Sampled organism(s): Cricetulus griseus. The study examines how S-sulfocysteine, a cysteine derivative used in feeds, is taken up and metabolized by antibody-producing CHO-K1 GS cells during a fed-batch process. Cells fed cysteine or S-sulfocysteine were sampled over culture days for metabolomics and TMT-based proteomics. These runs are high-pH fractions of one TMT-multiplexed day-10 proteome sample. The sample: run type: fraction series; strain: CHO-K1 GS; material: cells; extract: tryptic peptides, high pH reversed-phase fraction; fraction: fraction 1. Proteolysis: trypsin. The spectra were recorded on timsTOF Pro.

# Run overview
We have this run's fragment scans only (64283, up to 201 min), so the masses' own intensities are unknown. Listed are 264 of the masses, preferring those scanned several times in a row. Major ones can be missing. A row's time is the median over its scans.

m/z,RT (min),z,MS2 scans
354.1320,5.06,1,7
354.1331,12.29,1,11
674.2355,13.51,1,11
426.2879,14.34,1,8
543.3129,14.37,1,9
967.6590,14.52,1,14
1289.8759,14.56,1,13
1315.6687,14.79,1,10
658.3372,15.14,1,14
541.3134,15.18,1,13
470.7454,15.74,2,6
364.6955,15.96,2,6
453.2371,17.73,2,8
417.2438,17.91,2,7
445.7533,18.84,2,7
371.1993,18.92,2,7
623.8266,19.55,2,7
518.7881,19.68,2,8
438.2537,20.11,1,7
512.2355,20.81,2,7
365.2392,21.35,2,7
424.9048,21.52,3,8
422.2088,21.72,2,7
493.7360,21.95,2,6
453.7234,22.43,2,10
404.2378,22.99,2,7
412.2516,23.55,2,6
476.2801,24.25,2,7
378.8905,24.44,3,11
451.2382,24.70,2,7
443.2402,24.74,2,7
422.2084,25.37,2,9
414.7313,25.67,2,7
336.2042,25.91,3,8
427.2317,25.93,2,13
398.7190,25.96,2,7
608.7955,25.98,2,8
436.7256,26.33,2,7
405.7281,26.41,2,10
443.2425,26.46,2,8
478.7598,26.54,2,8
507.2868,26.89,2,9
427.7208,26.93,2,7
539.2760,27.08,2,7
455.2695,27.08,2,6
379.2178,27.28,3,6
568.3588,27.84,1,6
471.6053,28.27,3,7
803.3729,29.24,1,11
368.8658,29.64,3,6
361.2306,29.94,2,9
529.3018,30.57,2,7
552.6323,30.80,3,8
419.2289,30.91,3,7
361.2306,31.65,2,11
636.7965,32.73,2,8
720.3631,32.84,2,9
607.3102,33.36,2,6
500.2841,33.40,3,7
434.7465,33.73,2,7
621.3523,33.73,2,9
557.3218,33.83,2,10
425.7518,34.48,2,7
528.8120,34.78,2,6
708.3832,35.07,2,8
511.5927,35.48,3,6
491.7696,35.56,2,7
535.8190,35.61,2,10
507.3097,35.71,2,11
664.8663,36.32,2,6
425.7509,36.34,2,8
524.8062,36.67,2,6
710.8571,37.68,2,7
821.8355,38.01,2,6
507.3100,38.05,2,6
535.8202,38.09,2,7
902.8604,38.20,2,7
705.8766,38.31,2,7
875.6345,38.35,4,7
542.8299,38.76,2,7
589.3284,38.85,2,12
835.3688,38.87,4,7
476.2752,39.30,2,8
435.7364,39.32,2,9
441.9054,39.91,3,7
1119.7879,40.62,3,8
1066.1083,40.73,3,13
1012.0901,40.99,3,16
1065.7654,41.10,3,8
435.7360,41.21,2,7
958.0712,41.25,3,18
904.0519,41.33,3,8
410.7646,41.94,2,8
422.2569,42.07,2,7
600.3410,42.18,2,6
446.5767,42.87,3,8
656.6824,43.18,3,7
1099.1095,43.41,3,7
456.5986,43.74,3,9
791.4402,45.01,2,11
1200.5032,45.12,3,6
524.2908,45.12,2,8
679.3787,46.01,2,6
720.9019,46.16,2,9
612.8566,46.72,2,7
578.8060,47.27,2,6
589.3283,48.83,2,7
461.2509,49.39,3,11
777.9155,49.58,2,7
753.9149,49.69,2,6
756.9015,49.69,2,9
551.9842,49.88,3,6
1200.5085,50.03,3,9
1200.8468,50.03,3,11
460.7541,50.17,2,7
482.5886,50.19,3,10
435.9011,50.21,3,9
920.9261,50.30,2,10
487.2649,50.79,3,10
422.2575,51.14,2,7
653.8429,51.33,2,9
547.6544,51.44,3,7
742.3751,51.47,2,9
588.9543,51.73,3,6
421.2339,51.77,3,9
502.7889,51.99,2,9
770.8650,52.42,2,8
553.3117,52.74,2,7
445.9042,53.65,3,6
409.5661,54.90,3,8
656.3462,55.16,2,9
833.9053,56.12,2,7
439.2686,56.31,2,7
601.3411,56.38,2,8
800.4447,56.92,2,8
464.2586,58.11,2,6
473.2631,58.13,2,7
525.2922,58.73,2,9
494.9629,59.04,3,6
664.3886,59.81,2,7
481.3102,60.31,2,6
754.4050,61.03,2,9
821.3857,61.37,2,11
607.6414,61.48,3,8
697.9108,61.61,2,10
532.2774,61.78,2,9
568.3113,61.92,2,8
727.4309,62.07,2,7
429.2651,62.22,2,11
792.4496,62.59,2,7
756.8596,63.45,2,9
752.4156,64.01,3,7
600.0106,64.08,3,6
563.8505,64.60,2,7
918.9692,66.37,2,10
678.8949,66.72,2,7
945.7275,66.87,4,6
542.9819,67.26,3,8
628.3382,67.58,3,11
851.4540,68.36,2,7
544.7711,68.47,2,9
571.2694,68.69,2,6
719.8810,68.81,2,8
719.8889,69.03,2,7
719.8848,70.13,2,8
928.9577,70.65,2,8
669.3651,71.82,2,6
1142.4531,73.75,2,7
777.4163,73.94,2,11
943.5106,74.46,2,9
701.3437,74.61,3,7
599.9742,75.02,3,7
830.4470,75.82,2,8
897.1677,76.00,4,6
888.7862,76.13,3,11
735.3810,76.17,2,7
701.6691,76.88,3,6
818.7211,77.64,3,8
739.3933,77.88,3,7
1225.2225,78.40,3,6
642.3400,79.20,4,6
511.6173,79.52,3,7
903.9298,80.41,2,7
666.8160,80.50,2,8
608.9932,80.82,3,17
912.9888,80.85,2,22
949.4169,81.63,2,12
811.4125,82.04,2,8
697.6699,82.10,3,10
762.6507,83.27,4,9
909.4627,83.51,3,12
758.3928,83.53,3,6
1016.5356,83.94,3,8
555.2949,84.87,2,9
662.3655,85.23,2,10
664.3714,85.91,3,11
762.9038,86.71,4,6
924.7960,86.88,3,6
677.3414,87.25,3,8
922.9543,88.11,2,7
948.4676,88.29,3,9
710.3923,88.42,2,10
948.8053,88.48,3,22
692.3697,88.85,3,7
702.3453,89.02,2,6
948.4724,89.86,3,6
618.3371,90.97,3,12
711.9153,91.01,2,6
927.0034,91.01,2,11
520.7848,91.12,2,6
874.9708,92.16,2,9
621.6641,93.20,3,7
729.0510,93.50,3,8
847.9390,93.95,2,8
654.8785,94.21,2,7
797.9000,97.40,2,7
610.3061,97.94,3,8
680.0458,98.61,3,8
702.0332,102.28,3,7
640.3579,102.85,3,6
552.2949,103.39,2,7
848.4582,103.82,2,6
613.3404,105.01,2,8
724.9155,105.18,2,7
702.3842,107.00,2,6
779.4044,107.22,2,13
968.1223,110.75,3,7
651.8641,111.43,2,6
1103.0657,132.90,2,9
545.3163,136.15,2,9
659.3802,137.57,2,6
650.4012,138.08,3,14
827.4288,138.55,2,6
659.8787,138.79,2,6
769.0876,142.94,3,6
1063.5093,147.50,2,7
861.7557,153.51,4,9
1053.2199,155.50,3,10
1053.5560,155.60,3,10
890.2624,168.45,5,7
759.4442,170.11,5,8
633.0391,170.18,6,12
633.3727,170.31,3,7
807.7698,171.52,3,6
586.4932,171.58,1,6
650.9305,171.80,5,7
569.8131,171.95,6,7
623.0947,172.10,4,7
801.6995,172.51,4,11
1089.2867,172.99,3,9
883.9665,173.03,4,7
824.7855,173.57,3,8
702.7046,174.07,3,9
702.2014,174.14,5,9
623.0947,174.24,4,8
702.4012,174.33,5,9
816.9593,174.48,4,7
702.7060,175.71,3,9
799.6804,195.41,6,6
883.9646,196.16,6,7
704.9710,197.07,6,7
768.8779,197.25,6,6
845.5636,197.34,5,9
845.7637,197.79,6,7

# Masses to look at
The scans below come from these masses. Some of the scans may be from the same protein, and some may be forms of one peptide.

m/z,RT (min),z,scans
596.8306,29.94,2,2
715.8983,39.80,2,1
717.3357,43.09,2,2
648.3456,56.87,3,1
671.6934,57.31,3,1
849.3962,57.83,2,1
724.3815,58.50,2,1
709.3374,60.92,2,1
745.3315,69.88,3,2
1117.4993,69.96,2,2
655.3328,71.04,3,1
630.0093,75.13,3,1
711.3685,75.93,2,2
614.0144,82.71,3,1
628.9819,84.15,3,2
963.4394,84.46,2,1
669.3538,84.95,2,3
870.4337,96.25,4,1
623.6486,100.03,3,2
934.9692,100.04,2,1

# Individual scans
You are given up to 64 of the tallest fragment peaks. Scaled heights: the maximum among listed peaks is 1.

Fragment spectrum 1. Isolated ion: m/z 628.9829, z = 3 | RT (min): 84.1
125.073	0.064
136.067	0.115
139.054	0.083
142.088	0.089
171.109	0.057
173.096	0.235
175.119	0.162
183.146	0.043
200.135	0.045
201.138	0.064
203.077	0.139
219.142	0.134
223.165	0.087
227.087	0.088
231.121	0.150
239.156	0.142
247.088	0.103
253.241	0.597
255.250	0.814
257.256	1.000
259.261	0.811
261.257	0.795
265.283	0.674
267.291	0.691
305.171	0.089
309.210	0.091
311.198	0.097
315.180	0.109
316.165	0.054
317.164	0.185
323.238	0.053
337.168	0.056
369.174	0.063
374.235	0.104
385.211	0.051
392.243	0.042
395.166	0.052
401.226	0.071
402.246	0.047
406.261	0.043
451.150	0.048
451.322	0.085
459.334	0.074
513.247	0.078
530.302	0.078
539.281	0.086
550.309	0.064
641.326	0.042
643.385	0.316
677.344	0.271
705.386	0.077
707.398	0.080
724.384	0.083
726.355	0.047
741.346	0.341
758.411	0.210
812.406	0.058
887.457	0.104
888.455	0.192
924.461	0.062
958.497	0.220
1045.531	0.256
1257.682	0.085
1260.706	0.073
Peak annotations: y1 = 175.12, b1 = 392.24, y3 = 402.25, y4 = 530.30, b2 = 539.28, y5 = 643.39, b4-CH4SO = 677.34, b4 = 741.35, y6 = 758.41, y7 = 887.46, y8 = 958.50, y9 = 1045.53
Putative peptide: (tmtpro)-SM(ox)SDVSAEDIQNLR
How sure: very high
From: LIM domain only protein 7 (H671_1g3086, A0A061IHK7)

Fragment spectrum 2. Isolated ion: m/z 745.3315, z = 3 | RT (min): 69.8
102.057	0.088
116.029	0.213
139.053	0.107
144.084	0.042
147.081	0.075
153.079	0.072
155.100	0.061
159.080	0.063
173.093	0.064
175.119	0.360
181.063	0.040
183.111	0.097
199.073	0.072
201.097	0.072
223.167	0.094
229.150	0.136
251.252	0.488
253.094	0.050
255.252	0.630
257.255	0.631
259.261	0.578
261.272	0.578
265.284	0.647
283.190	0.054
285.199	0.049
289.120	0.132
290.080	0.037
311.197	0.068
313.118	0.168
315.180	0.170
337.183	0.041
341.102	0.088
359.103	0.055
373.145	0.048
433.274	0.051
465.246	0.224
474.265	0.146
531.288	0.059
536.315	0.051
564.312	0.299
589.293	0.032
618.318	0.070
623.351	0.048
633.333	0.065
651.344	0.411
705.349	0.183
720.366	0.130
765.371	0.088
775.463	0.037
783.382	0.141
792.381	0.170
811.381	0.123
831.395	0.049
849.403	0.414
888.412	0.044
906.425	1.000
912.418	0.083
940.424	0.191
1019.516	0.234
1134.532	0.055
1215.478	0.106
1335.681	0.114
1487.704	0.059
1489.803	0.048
Peak annotations: y1 = 175.12, b1 = 465.25, y4 = 474.27, y5 = 531.29, a2 = 536.32, b2 = 564.31, y6 = 618.32, a3 = 623.35, b3-H2O = 633.33, b3 = 651.34, y7 = 705.35, a4 = 783.38, y8 = 792.38, b4 = 811.38, y9-H2O = 831.40, y9 = 849.40, y10-H2O = 888.41, y10 = 906.43, a5 = 912.42, b5 = 940.42, y11 = 1019.52, y12 = 1134.53, b7 = 1215.48
Putative peptide: (tmtpro)-C(cam)VSC(cam)EC(cam)DLGGSSSGAEVR
How sure: very high
From: LIM domain only protein 7 (H671_1g3086, A0A061IHK7)

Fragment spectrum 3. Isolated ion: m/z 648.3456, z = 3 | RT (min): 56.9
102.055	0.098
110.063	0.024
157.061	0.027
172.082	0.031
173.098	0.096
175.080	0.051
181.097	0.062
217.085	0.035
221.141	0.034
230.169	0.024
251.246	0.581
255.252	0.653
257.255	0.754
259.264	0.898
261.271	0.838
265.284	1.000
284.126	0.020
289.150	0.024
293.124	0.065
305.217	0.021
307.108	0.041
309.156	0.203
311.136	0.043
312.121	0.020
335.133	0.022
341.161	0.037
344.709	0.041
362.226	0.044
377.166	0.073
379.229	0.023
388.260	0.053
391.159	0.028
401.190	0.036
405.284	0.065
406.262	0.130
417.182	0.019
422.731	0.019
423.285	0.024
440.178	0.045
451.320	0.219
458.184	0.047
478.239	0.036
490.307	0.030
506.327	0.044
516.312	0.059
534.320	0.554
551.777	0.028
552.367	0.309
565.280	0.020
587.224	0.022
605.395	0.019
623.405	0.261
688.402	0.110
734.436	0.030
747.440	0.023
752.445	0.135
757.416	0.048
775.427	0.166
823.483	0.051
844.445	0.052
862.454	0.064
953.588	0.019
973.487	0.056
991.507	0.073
Peak annotations: Imm-E = 102.06, cleaved tag = 305.22, b1 = 406.26, y1 = 451.32, a2 = 506.33, b2-H2O = 516.31, b2 = 534.32, y2 = 552.37, y3-H2O = 605.40, y3 = 623.41, y4-H2O = 734.44, y4 = 752.45, b5-H2O = 757.42, b5 = 775.43, y5 = 823.48, b6-H2O = 844.45, b6 = 862.45, b7-H2O = 973.49, b7 = 991.51
Putative peptide: (tmtpro)-TQPGSSEEAEATK(tmtpro)
How sure: very high
From: Rho guanine nucleotide exchange factor 5 isoform X2 (Arhgef5, A0A9J7EX80)

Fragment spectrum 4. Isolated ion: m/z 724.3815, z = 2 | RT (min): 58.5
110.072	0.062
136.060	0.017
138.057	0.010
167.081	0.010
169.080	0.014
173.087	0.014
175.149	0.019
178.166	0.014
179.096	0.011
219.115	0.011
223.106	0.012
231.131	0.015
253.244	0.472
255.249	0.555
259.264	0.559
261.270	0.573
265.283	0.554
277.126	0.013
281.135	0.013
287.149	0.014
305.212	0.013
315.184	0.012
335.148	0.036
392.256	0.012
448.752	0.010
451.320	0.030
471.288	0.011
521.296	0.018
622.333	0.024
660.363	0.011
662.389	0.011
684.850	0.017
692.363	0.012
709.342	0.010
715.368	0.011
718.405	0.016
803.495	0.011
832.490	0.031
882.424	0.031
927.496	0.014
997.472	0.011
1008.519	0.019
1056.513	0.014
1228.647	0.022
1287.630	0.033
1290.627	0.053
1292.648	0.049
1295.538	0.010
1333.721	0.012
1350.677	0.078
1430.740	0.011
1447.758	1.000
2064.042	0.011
Peak annotations: y1 = 451.32, b2 = 521.30, b3 = 622.33, p-H2O++ = 715.37, b5 = 882.42, y5 = 927.50, y6 = 1056.51, p = 1447.76
Putative peptide: (tmtpro)-SETMEDK(tmtpro)
How sure: high
From: LIM domain only protein 7 (H671_1g3086, A0A061IHK7)

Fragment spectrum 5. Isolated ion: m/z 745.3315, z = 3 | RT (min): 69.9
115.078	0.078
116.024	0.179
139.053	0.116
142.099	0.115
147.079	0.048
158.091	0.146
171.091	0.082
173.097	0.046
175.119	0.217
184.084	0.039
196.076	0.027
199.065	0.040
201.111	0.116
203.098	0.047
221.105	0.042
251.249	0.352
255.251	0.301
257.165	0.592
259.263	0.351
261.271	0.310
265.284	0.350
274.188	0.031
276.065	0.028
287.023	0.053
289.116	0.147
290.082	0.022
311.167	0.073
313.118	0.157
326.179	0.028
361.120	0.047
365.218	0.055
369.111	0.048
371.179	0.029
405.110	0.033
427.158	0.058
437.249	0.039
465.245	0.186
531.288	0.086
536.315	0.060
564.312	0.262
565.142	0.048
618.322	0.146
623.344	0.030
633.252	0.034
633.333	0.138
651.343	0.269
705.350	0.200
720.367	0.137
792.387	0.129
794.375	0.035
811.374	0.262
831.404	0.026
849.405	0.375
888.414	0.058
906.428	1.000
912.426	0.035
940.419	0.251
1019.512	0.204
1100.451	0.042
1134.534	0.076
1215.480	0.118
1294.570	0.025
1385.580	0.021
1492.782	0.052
Same precursor as scan 2 and at about the same time. Recurring here: scan 2's y5, y6, y7, y8, y9, y10, y11 and y12.
Peak annotations: y1-NH3 = 158.09, y1 = 175.12, y2 = 274.19, internal C(cam)D = 276.07, internal GGSS = 289.12, internal C(cam)E = 290.08, internal EC(cam)D = 405.11, a1 = 437.25, b1 = 465.25, y5 = 531.29, a2 = 536.32, b2 = 564.31, internal C(cam)EC(cam)D = 565.14, y6 = 618.32, a3 = 623.34, b3-H2O = 633.33, b3 = 651.34, y7 = 705.35, y8 = 792.39, b4 = 811.37, y9-H2O = 831.40, y9 = 849.41, y10-H2O = 888.41, y10 = 906.43, a5 = 912.43, b5 = 940.42, y11 = 1019.51, b6 = 1100.45, y12 = 1134.53, b7 = 1215.48, y13 = 1294.57, b9 = 1385.58
Putative peptide: (tmtpro)-C(cam)VSC(cam)EC(cam)DLGGSSSGAEVR
How sure: very high
From: LIM domain only protein 7 (H671_1g3086, A0A061IHK7)

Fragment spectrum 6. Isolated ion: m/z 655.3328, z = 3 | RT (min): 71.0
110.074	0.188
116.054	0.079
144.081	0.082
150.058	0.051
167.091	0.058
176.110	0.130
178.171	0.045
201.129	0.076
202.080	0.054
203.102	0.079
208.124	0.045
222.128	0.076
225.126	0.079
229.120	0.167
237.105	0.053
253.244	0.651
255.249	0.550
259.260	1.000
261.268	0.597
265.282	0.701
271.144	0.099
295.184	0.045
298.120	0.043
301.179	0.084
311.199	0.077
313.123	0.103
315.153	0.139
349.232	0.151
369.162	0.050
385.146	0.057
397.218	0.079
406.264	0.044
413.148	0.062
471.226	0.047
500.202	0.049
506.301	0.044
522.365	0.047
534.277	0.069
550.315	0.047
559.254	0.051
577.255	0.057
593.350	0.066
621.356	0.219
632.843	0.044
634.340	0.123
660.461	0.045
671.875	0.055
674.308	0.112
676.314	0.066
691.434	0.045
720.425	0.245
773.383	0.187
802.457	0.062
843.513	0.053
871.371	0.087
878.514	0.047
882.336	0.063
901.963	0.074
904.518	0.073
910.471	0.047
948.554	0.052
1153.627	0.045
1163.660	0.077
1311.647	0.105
Peak annotations: b1 = 406.26, y5-H2O = 559.25, y5 = 577.26, b3 = 621.36, y6 = 674.31, b4 = 720.43, y7 = 773.38
Putative peptide: (tmtpro)-TSQVVEQDVPEGTDR
How sure: high
From: Zinc fingers and homeoboxes protein 2 (Zhx2, G3IPD2)

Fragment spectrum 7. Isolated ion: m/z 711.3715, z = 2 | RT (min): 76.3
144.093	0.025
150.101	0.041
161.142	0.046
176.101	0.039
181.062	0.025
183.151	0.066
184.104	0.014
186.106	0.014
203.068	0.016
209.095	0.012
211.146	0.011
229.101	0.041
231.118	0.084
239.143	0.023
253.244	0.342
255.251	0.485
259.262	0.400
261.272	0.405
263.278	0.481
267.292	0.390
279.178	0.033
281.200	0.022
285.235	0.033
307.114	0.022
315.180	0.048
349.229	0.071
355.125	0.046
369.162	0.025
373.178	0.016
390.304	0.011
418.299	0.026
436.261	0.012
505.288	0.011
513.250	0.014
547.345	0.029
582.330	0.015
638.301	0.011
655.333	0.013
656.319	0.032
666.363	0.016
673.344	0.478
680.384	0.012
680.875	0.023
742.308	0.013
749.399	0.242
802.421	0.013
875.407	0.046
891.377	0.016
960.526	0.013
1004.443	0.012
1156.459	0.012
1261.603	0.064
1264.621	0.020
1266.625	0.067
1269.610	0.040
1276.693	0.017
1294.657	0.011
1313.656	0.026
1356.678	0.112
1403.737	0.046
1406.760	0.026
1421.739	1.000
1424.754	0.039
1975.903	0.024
Peak annotations: a1 = 390.30, b1 = 418.30, b2 = 547.35, y5-NH3 = 656.32, y5 = 673.34, b4 = 749.40, y7 = 875.41, y8 = 1004.44, p = 1421.74
Putative peptide: (tmtpro)-LESDPIC(cam)QR
How sure: high
From: Rho guanine nucleotide exchange factor 5 isoform X2 (Arhgef5, A0A9J7EX80)

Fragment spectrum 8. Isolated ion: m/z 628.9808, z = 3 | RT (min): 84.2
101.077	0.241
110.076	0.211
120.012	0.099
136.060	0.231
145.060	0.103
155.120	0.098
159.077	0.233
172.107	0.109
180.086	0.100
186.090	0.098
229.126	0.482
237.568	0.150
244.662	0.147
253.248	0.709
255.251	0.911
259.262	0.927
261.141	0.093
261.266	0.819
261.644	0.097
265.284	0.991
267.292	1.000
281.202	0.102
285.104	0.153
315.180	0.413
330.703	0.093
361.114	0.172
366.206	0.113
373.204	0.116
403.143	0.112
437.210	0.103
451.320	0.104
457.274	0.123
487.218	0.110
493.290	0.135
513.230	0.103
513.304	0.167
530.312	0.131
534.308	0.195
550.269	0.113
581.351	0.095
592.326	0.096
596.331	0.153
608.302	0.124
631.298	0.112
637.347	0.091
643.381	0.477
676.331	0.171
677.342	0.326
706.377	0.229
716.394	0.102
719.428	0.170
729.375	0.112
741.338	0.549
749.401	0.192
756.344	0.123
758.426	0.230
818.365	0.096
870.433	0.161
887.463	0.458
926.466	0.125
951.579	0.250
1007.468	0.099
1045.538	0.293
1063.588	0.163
Same precursor as scan 1 and at about the same time. Recurring here: scan 1's b4, y4, y5, y6, y7 and y9.
Peak annotations: y4 = 530.31, b3-H2O = 608.30, y5 = 643.38, b4 = 741.34, y6 = 758.43, y7-NH3 = 870.43, y7 = 887.46, y9 = 1045.54
Putative peptide: (tmtpro)-SM(ox)SDVSAEDIQNLR
How sure: high
From: LIM domain only protein 7 (H671_1g3086, A0A061IHK7)

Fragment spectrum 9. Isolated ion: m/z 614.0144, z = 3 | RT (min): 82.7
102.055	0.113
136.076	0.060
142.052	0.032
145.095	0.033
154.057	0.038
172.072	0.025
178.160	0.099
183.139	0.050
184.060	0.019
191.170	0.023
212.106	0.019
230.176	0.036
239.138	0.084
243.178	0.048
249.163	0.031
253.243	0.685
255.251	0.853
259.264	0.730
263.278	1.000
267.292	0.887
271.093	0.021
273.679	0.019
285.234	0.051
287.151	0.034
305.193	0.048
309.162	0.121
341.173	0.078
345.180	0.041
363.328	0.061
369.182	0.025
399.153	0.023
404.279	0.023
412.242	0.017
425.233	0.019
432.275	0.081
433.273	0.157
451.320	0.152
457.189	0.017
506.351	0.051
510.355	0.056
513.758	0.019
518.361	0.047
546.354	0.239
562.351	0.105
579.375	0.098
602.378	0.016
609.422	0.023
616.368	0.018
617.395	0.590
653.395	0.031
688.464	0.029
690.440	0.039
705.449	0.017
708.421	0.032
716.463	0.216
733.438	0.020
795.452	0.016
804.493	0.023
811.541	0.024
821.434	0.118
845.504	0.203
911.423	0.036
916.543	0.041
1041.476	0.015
Peak annotations: Imm-E = 102.06, b1 = 433.27, y1 = 451.32, a2 = 518.36, b2 = 546.35, y2-H2O = 562.35, y3 = 708.42, b5 = 916.54
Putative peptide: (tmtpro)-QLQLEDTQEK(tmtpro)
How sure: moderate
From: Rho guanine nucleotide exchange factor 5 isoform X2 (Arhgef5, A0A9J7EX80), if the peptide is right

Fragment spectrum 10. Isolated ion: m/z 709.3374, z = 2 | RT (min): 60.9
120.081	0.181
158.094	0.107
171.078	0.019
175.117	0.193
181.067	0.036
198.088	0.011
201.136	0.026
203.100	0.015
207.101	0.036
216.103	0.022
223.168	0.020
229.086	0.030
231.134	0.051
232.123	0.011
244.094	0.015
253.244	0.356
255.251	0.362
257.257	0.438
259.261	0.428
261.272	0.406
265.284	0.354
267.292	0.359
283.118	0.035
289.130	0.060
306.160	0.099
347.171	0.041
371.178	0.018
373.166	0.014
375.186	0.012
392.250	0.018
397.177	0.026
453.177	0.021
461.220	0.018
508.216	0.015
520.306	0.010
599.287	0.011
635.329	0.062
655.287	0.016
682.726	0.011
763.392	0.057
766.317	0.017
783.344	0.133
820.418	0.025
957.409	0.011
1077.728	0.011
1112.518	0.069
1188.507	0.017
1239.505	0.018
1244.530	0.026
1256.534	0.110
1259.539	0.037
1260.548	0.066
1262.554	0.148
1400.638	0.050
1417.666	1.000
Peak annotations: Imm-F = 120.08, y1-NH3 = 158.09, y1 = 175.12, y2-NH3 = 289.13, y2 = 306.16, b1 = 392.25, y4 = 508.22, b2 = 520.31, b3 = 635.33, y5 = 655.29, b4 = 763.39, y6-NH3 = 766.32, y6 = 783.34, b7 = 1112.52, p = 1417.67
Putative peptide: (tmtpro)-SQDQFSDMR
How sure: very high
From: LIM domain only protein 7 (H671_1g3086, A0A061IHK7)

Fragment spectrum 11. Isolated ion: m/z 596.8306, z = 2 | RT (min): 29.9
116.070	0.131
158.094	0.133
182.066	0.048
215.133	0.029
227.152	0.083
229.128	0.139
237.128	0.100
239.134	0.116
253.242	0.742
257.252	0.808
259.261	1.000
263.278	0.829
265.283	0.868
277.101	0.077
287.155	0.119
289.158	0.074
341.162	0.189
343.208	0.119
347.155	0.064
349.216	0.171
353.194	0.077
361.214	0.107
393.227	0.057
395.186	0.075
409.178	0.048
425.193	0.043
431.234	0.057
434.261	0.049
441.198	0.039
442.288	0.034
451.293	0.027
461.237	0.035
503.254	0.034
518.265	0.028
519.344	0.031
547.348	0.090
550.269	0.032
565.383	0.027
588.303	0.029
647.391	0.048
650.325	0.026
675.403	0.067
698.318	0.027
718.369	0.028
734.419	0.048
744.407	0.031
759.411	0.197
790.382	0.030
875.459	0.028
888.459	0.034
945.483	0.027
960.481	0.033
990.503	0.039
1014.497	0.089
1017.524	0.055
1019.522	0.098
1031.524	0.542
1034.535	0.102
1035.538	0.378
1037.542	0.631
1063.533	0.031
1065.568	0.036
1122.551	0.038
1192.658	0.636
Peak annotations: y1-NH3 = 158.09, y3 = 431.23, b1 = 434.26, y4 = 518.27, a2 = 519.34, b2 = 547.35, b3 = 675.40, b4-H2O = 744.41, y6 = 759.41, p = 1192.66
Putative peptide: (tmtpro)-EIQSQQR
How sure: high
From: Rho guanine nucleotide exchange factor 5 isoform X2 (Arhgef5, A0A9J7EX80)

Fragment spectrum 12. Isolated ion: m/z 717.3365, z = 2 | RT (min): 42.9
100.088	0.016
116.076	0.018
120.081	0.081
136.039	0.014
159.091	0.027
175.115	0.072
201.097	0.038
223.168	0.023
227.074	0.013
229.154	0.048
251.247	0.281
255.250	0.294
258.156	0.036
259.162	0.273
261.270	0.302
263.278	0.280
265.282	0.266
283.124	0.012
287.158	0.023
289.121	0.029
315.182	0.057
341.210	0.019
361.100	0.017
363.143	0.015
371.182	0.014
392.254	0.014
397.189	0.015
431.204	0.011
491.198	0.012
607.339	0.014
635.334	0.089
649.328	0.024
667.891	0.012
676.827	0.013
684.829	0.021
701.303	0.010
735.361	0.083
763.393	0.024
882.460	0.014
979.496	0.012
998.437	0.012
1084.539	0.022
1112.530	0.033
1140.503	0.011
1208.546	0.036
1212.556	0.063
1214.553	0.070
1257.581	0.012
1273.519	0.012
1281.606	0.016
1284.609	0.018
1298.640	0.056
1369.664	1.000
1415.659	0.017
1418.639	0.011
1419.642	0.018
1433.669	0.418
Against scan 10, this peptide measures about 16.00 Da heavier. The peaks in common include scan 10's b1, b3, b4 and b7.
Peak annotations: Imm-F = 120.08, y2-CH4SO = 258.16, b1 = 392.25, a3 = 607.34, b3 = 635.33, b4 = 763.39, b6-H2O = 979.50, b7 = 1112.53, p = 1433.67
Putative peptide: (tmtpro)-SQDQFSDM(ox)R
How sure: high
From: LIM domain only protein 7 (H671_1g3086, A0A061IHK7)

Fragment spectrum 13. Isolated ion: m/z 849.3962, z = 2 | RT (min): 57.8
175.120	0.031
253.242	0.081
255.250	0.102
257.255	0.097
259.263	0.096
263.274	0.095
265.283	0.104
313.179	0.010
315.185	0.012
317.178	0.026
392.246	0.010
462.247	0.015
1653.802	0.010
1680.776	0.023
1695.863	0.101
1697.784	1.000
Peak annotations: y1 = 175.12, b1 = 392.25, y3 = 462.25, p = 1697.78
Putative peptide: (tmtpro)-SAPQEGC(cam)SDTWR
How sure: high
From: Rho guanine nucleotide exchange factor 5 isoform X2 (Arhgef5, A0A9J7EX80)

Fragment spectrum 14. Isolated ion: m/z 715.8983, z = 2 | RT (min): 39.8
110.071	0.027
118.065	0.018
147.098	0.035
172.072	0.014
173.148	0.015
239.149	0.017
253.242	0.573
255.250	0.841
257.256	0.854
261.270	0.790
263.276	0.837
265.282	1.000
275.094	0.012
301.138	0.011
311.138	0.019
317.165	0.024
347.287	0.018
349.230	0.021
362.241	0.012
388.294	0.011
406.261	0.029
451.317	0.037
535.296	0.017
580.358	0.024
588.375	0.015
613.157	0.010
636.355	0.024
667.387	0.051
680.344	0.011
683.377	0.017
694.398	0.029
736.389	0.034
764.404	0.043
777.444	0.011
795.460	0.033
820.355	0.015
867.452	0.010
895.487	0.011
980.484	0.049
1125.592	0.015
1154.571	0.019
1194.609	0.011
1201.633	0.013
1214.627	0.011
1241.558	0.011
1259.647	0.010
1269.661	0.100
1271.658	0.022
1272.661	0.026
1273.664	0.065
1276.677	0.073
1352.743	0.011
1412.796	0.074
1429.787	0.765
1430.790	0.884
Peak annotations: b1 = 406.26, y1 = 451.32, b2 = 535.30, y2 = 580.36, b3 = 636.36, y3 = 667.39, b4 = 764.40, y4-H2O = 777.44, y4 = 795.46, b6 = 980.48, p = 1430.79
Putative peptide: (tmtpro)-TETQSEK(tmtpro)
How sure: high
From: Rho guanine nucleotide exchange factor 5 isoform X2 (Arhgef5, A0A9J7EX80)

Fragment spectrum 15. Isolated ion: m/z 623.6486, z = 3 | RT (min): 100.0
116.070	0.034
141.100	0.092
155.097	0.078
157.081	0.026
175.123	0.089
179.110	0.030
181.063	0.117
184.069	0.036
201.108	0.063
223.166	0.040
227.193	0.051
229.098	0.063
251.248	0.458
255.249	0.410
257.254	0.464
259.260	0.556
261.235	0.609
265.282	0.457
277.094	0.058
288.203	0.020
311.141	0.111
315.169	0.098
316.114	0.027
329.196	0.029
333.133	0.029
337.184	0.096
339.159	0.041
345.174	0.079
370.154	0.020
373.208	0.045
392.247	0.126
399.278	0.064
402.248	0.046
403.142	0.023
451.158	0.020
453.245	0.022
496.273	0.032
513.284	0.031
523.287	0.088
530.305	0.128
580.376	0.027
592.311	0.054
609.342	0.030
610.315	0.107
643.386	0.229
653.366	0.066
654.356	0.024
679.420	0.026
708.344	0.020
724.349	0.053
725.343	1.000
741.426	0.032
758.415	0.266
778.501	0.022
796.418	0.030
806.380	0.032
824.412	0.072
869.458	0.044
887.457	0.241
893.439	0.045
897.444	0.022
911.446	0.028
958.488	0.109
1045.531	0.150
Against scan 8, this peptide measures about 16.00 Da lighter. Recurring here: scan 8's y4, y5, y6, y7 and y9. Moved by the same mass: scan 8's b4 to 725.34.
Peak annotations: y2 = 288.20, internal AED = 316.11, b1 = 392.25, y3 = 402.25, y4-NH3 = 513.28, b2 = 523.29, y4 = 530.31, b3-H2O = 592.31, b3 = 610.32, y5 = 643.39, b4 = 725.34, y6 = 758.42, a5 = 796.42, b5 = 824.41, y7-H2O = 869.46, y7 = 887.46, b6-H2O = 893.44, b6 = 911.45, y8 = 958.49, y9 = 1045.53
Putative peptide: (tmtpro)-SMSDVSAEDIQNLR
How sure: very high
From: LIM domain only protein 7 (H671_1g3086, A0A061IHK7)

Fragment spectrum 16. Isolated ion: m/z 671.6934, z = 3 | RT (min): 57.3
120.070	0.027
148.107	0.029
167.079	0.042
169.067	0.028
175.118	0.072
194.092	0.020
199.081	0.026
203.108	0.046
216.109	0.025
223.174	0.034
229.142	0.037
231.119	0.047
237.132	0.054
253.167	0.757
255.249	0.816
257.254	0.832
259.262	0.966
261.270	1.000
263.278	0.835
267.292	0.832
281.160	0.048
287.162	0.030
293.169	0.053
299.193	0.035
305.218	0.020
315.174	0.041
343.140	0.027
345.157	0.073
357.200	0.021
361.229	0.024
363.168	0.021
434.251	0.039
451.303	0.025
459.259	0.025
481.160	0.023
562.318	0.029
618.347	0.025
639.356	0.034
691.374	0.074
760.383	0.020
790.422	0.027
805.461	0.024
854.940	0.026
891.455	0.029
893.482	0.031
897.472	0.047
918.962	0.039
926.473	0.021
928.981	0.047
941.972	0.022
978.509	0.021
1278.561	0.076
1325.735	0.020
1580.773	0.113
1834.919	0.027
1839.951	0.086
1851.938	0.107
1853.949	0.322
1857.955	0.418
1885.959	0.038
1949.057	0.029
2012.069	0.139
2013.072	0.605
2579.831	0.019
Peak annotations: none
Putative peptide: unidentified

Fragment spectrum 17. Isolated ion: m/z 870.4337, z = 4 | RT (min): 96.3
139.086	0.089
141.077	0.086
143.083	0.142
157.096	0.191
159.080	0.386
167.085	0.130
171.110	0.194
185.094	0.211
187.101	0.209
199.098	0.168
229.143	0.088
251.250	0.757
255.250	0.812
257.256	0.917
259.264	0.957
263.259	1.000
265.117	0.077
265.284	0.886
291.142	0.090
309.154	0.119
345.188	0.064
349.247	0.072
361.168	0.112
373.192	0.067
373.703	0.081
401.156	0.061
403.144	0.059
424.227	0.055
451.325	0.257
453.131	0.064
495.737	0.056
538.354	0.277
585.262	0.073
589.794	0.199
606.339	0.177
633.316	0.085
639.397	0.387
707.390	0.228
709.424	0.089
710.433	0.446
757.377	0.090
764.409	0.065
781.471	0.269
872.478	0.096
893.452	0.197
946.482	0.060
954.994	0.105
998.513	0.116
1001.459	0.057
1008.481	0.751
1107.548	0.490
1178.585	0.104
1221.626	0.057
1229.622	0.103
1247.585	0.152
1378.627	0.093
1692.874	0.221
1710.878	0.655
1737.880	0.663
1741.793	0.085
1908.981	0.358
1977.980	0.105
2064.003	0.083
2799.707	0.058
Peak annotations: internal TGED = 403.14, y1 = 451.33, y2 = 538.35, b3 = 606.34, y3 = 639.40, b4 = 707.39, y4 = 710.43, b5 = 764.41, y5 = 781.47, b6 = 893.45, y16-NH3++ = 946.48, y16++ = 954.99, y17++ = 998.51, b7 = 1008.48, b8 = 1107.55, b9 = 1178.59, y9-H2O = 1221.63, y14-H2O = 1692.87, y14 = 1710.88, y16 = 1908.98, y17-H2O = 1977.98
Putative peptide: (tmtpro)-EATTGEDVASMSSPTPSSSLSQDQAATSK(tmtpro)
How sure: very high
From: LIM domain only protein 7 (H671_1g3086, A0A061IHK7)

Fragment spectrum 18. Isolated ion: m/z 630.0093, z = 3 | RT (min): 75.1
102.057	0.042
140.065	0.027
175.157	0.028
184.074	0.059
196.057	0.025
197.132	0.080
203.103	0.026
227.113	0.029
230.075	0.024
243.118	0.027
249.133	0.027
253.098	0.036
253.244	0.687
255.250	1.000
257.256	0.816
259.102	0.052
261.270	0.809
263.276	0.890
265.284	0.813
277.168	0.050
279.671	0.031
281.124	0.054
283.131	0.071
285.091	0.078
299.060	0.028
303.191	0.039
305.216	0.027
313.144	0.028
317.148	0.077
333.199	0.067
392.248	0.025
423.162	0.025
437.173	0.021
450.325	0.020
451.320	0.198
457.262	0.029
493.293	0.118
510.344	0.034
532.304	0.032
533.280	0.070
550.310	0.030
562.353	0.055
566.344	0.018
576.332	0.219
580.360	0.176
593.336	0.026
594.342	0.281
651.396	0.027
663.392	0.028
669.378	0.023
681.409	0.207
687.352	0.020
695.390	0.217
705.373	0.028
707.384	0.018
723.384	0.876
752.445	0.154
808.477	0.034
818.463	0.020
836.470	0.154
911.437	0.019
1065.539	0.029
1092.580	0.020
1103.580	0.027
Peak annotations: cleaved tag = 305.22, b1 = 392.25, y1 = 451.32, b2 = 493.29, y2-H2O = 562.35, a3 = 566.34, b3-H2O = 576.33, y2 = 580.36, b3 = 594.34, y3-H2O = 663.39, y3 = 681.41, a4 = 695.39, b4-H2O = 705.37, b4 = 723.38, y4 = 752.45, a5 = 808.48, b5-H2O = 818.46, b5 = 836.47, b7 = 1065.54
Putative peptide: (tmtpro)-STTELNDAATEK(tmtpro)
How sure: very high
From: LIM domain only protein 7 (H671_1g3086, A0A061IHK7)

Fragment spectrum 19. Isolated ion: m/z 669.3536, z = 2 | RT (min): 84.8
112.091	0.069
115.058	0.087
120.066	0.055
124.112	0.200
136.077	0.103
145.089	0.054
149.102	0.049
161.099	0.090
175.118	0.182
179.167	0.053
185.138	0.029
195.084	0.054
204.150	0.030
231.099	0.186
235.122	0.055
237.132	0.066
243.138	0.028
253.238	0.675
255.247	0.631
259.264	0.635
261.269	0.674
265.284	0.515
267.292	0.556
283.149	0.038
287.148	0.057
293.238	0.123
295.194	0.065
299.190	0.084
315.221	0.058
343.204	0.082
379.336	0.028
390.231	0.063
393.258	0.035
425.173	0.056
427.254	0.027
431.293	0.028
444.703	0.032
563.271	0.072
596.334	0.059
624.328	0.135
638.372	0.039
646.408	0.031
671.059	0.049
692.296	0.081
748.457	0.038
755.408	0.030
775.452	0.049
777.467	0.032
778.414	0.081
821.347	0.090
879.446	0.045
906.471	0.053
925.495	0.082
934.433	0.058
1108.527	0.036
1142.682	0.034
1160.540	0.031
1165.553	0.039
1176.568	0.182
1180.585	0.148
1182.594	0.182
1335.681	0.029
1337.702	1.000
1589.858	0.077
Peak annotations: y1 = 175.12, y4 = 563.27, b3 = 646.41, y5 = 692.30, b4 = 775.45, y6 = 821.35, y7 = 934.43, p = 1337.70
Putative peptide: (tmtpro)-VLEEVC(cam)ER
How sure: high
From: Rho family-interacting cell polarization regulator 1 (H671_3g11270, A0A061IAD0)

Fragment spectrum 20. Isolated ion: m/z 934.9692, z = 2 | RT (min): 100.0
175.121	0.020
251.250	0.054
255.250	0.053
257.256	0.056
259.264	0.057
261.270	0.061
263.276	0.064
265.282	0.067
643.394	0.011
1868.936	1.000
Peak annotations: y1 = 175.12, y5 = 643.39, p = 1868.94
Putative peptide: (tmtpro)-SMSDVSAEDIQNLR
How sure: low
From: LIM domain only protein 7 (H671_1g3086, A0A061IHK7), if the peptide is right

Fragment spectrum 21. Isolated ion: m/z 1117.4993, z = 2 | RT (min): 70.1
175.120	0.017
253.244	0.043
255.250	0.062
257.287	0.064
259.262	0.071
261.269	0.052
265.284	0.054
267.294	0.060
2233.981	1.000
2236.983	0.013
Peak annotations: y1 = 175.12, p = 2233.98
Putative peptide: (tmtpro)-C(cam)VSC(cam)EC(cam)DLGGSSSGAEVR
How sure: low
From: LIM domain only protein 7 (H671_1g3086, A0A061IHK7), if the peptide is right

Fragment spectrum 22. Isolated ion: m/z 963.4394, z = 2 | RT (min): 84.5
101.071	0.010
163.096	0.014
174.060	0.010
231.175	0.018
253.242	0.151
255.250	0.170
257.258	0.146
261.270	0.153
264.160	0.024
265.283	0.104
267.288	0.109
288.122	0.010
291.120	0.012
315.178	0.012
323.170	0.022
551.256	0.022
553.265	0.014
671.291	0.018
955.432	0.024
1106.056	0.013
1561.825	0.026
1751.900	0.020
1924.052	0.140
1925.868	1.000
Peak annotations: Imm-Q = 101.07, b1 = 174.06, y5 = 671.29, p = 1925.87
Putative peptide: (ac)-MQEYNK(tmtpro)DDMSYR
How sure: low
From: LIM domain only protein 7 (H671_1g3086, A0A061IHK7), if the peptide is right

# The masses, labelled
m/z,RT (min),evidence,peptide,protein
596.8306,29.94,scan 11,(tmtpro)-EIQSQQR,Arhgef5
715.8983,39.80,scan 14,(tmtpro)-TETQSEK(tmtpro),Arhgef5
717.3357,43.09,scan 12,(tmtpro)-SQDQFSDM(ox)R,LIM domain only protein 7 (A0A061IHK7)
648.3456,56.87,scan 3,(tmtpro)-TQPGSSEEAEATK(tmtpro),Arhgef5
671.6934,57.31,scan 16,unknown,-
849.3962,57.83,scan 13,(tmtpro)-SAPQEGC(cam)SDTWR,Arhgef5
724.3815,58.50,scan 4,(tmtpro)-SETMEDK(tmtpro),LIM domain only protein 7 (A0A061IHK7)
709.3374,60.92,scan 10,(tmtpro)-SQDQFSDMR,LIM domain only protein 7 (A0A061IHK7)
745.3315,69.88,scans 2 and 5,(tmtpro)-C(cam)VSC(cam)EC(cam)DLGGSSSGAEVR,LIM domain only protein 7 (A0A061IHK7)
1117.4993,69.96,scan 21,(tmtpro)-C(cam)VSC(cam)EC(cam)DLGGSSSGAEVR (uncertain),"LIM domain only protein 7 (A0A061IHK7), if the peptide is right"
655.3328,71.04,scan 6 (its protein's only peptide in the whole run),(tmtpro)-TSQVVEQDVPEGTDR,Zhx2 (rests on one peptide)
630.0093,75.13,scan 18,(tmtpro)-STTELNDAATEK(tmtpro),LIM domain only protein 7 (A0A061IHK7)
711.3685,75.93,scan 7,(tmtpro)-LESDPIC(cam)QR,Arhgef5
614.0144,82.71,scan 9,(tmtpro)-QLQLEDTQEK(tmtpro) (uncertain),"Arhgef5, if the peptide is right"
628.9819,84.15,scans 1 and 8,(tmtpro)-SM(ox)SDVSAEDIQNLR,LIM domain only protein 7 (A0A061IHK7)
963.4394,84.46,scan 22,(ac)-MQEYNK(tmtpro)DDMSYR (uncertain),"LIM domain only protein 7 (A0A061IHK7), if the peptide is right"
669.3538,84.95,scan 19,(tmtpro)-VLEEVC(cam)ER,Rho family-interacting cell polarization regulator 1 (A0A061IAD0)
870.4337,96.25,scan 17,(tmtpro)-EATTGEDVASMSSPTPSSSLSQDQAATSK(tmtpro),LIM domain only protein 7 (A0A061IHK7)
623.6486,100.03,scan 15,(tmtpro)-SMSDVSAEDIQNLR,LIM domain only protein 7 (A0A061IHK7)
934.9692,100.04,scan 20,(tmtpro)-SMSDVSAEDIQNLR (uncertain),"LIM domain only protein 7 (A0A061IHK7), if the peptide is right"

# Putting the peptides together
- Scans 1, 2, 4, 5, 8, 10, 12, 15, 17 and 18: 6 peptides of LIM domain only protein 7 (H671_1g3086, A0A061IHK7). These scans cover residues 691-704, 811-817, 1000-1028, 1057-1065, 1473-1484 and 1691-1708 of its 1729 residues. Scans 20, 21 and 22 may belong here too.
- Scans 3, 7, 11, 13 and 14: 5 peptides of Rho guanine nucleotide exchange factor 5 isoform X2 (Arhgef5, A0A9J7EX80). These scans cover residues 939-950, 1072-1078, 1259-1267, 1295-1307 and 1448-1454 of its 1561 residues. Scan 9 may belong here too.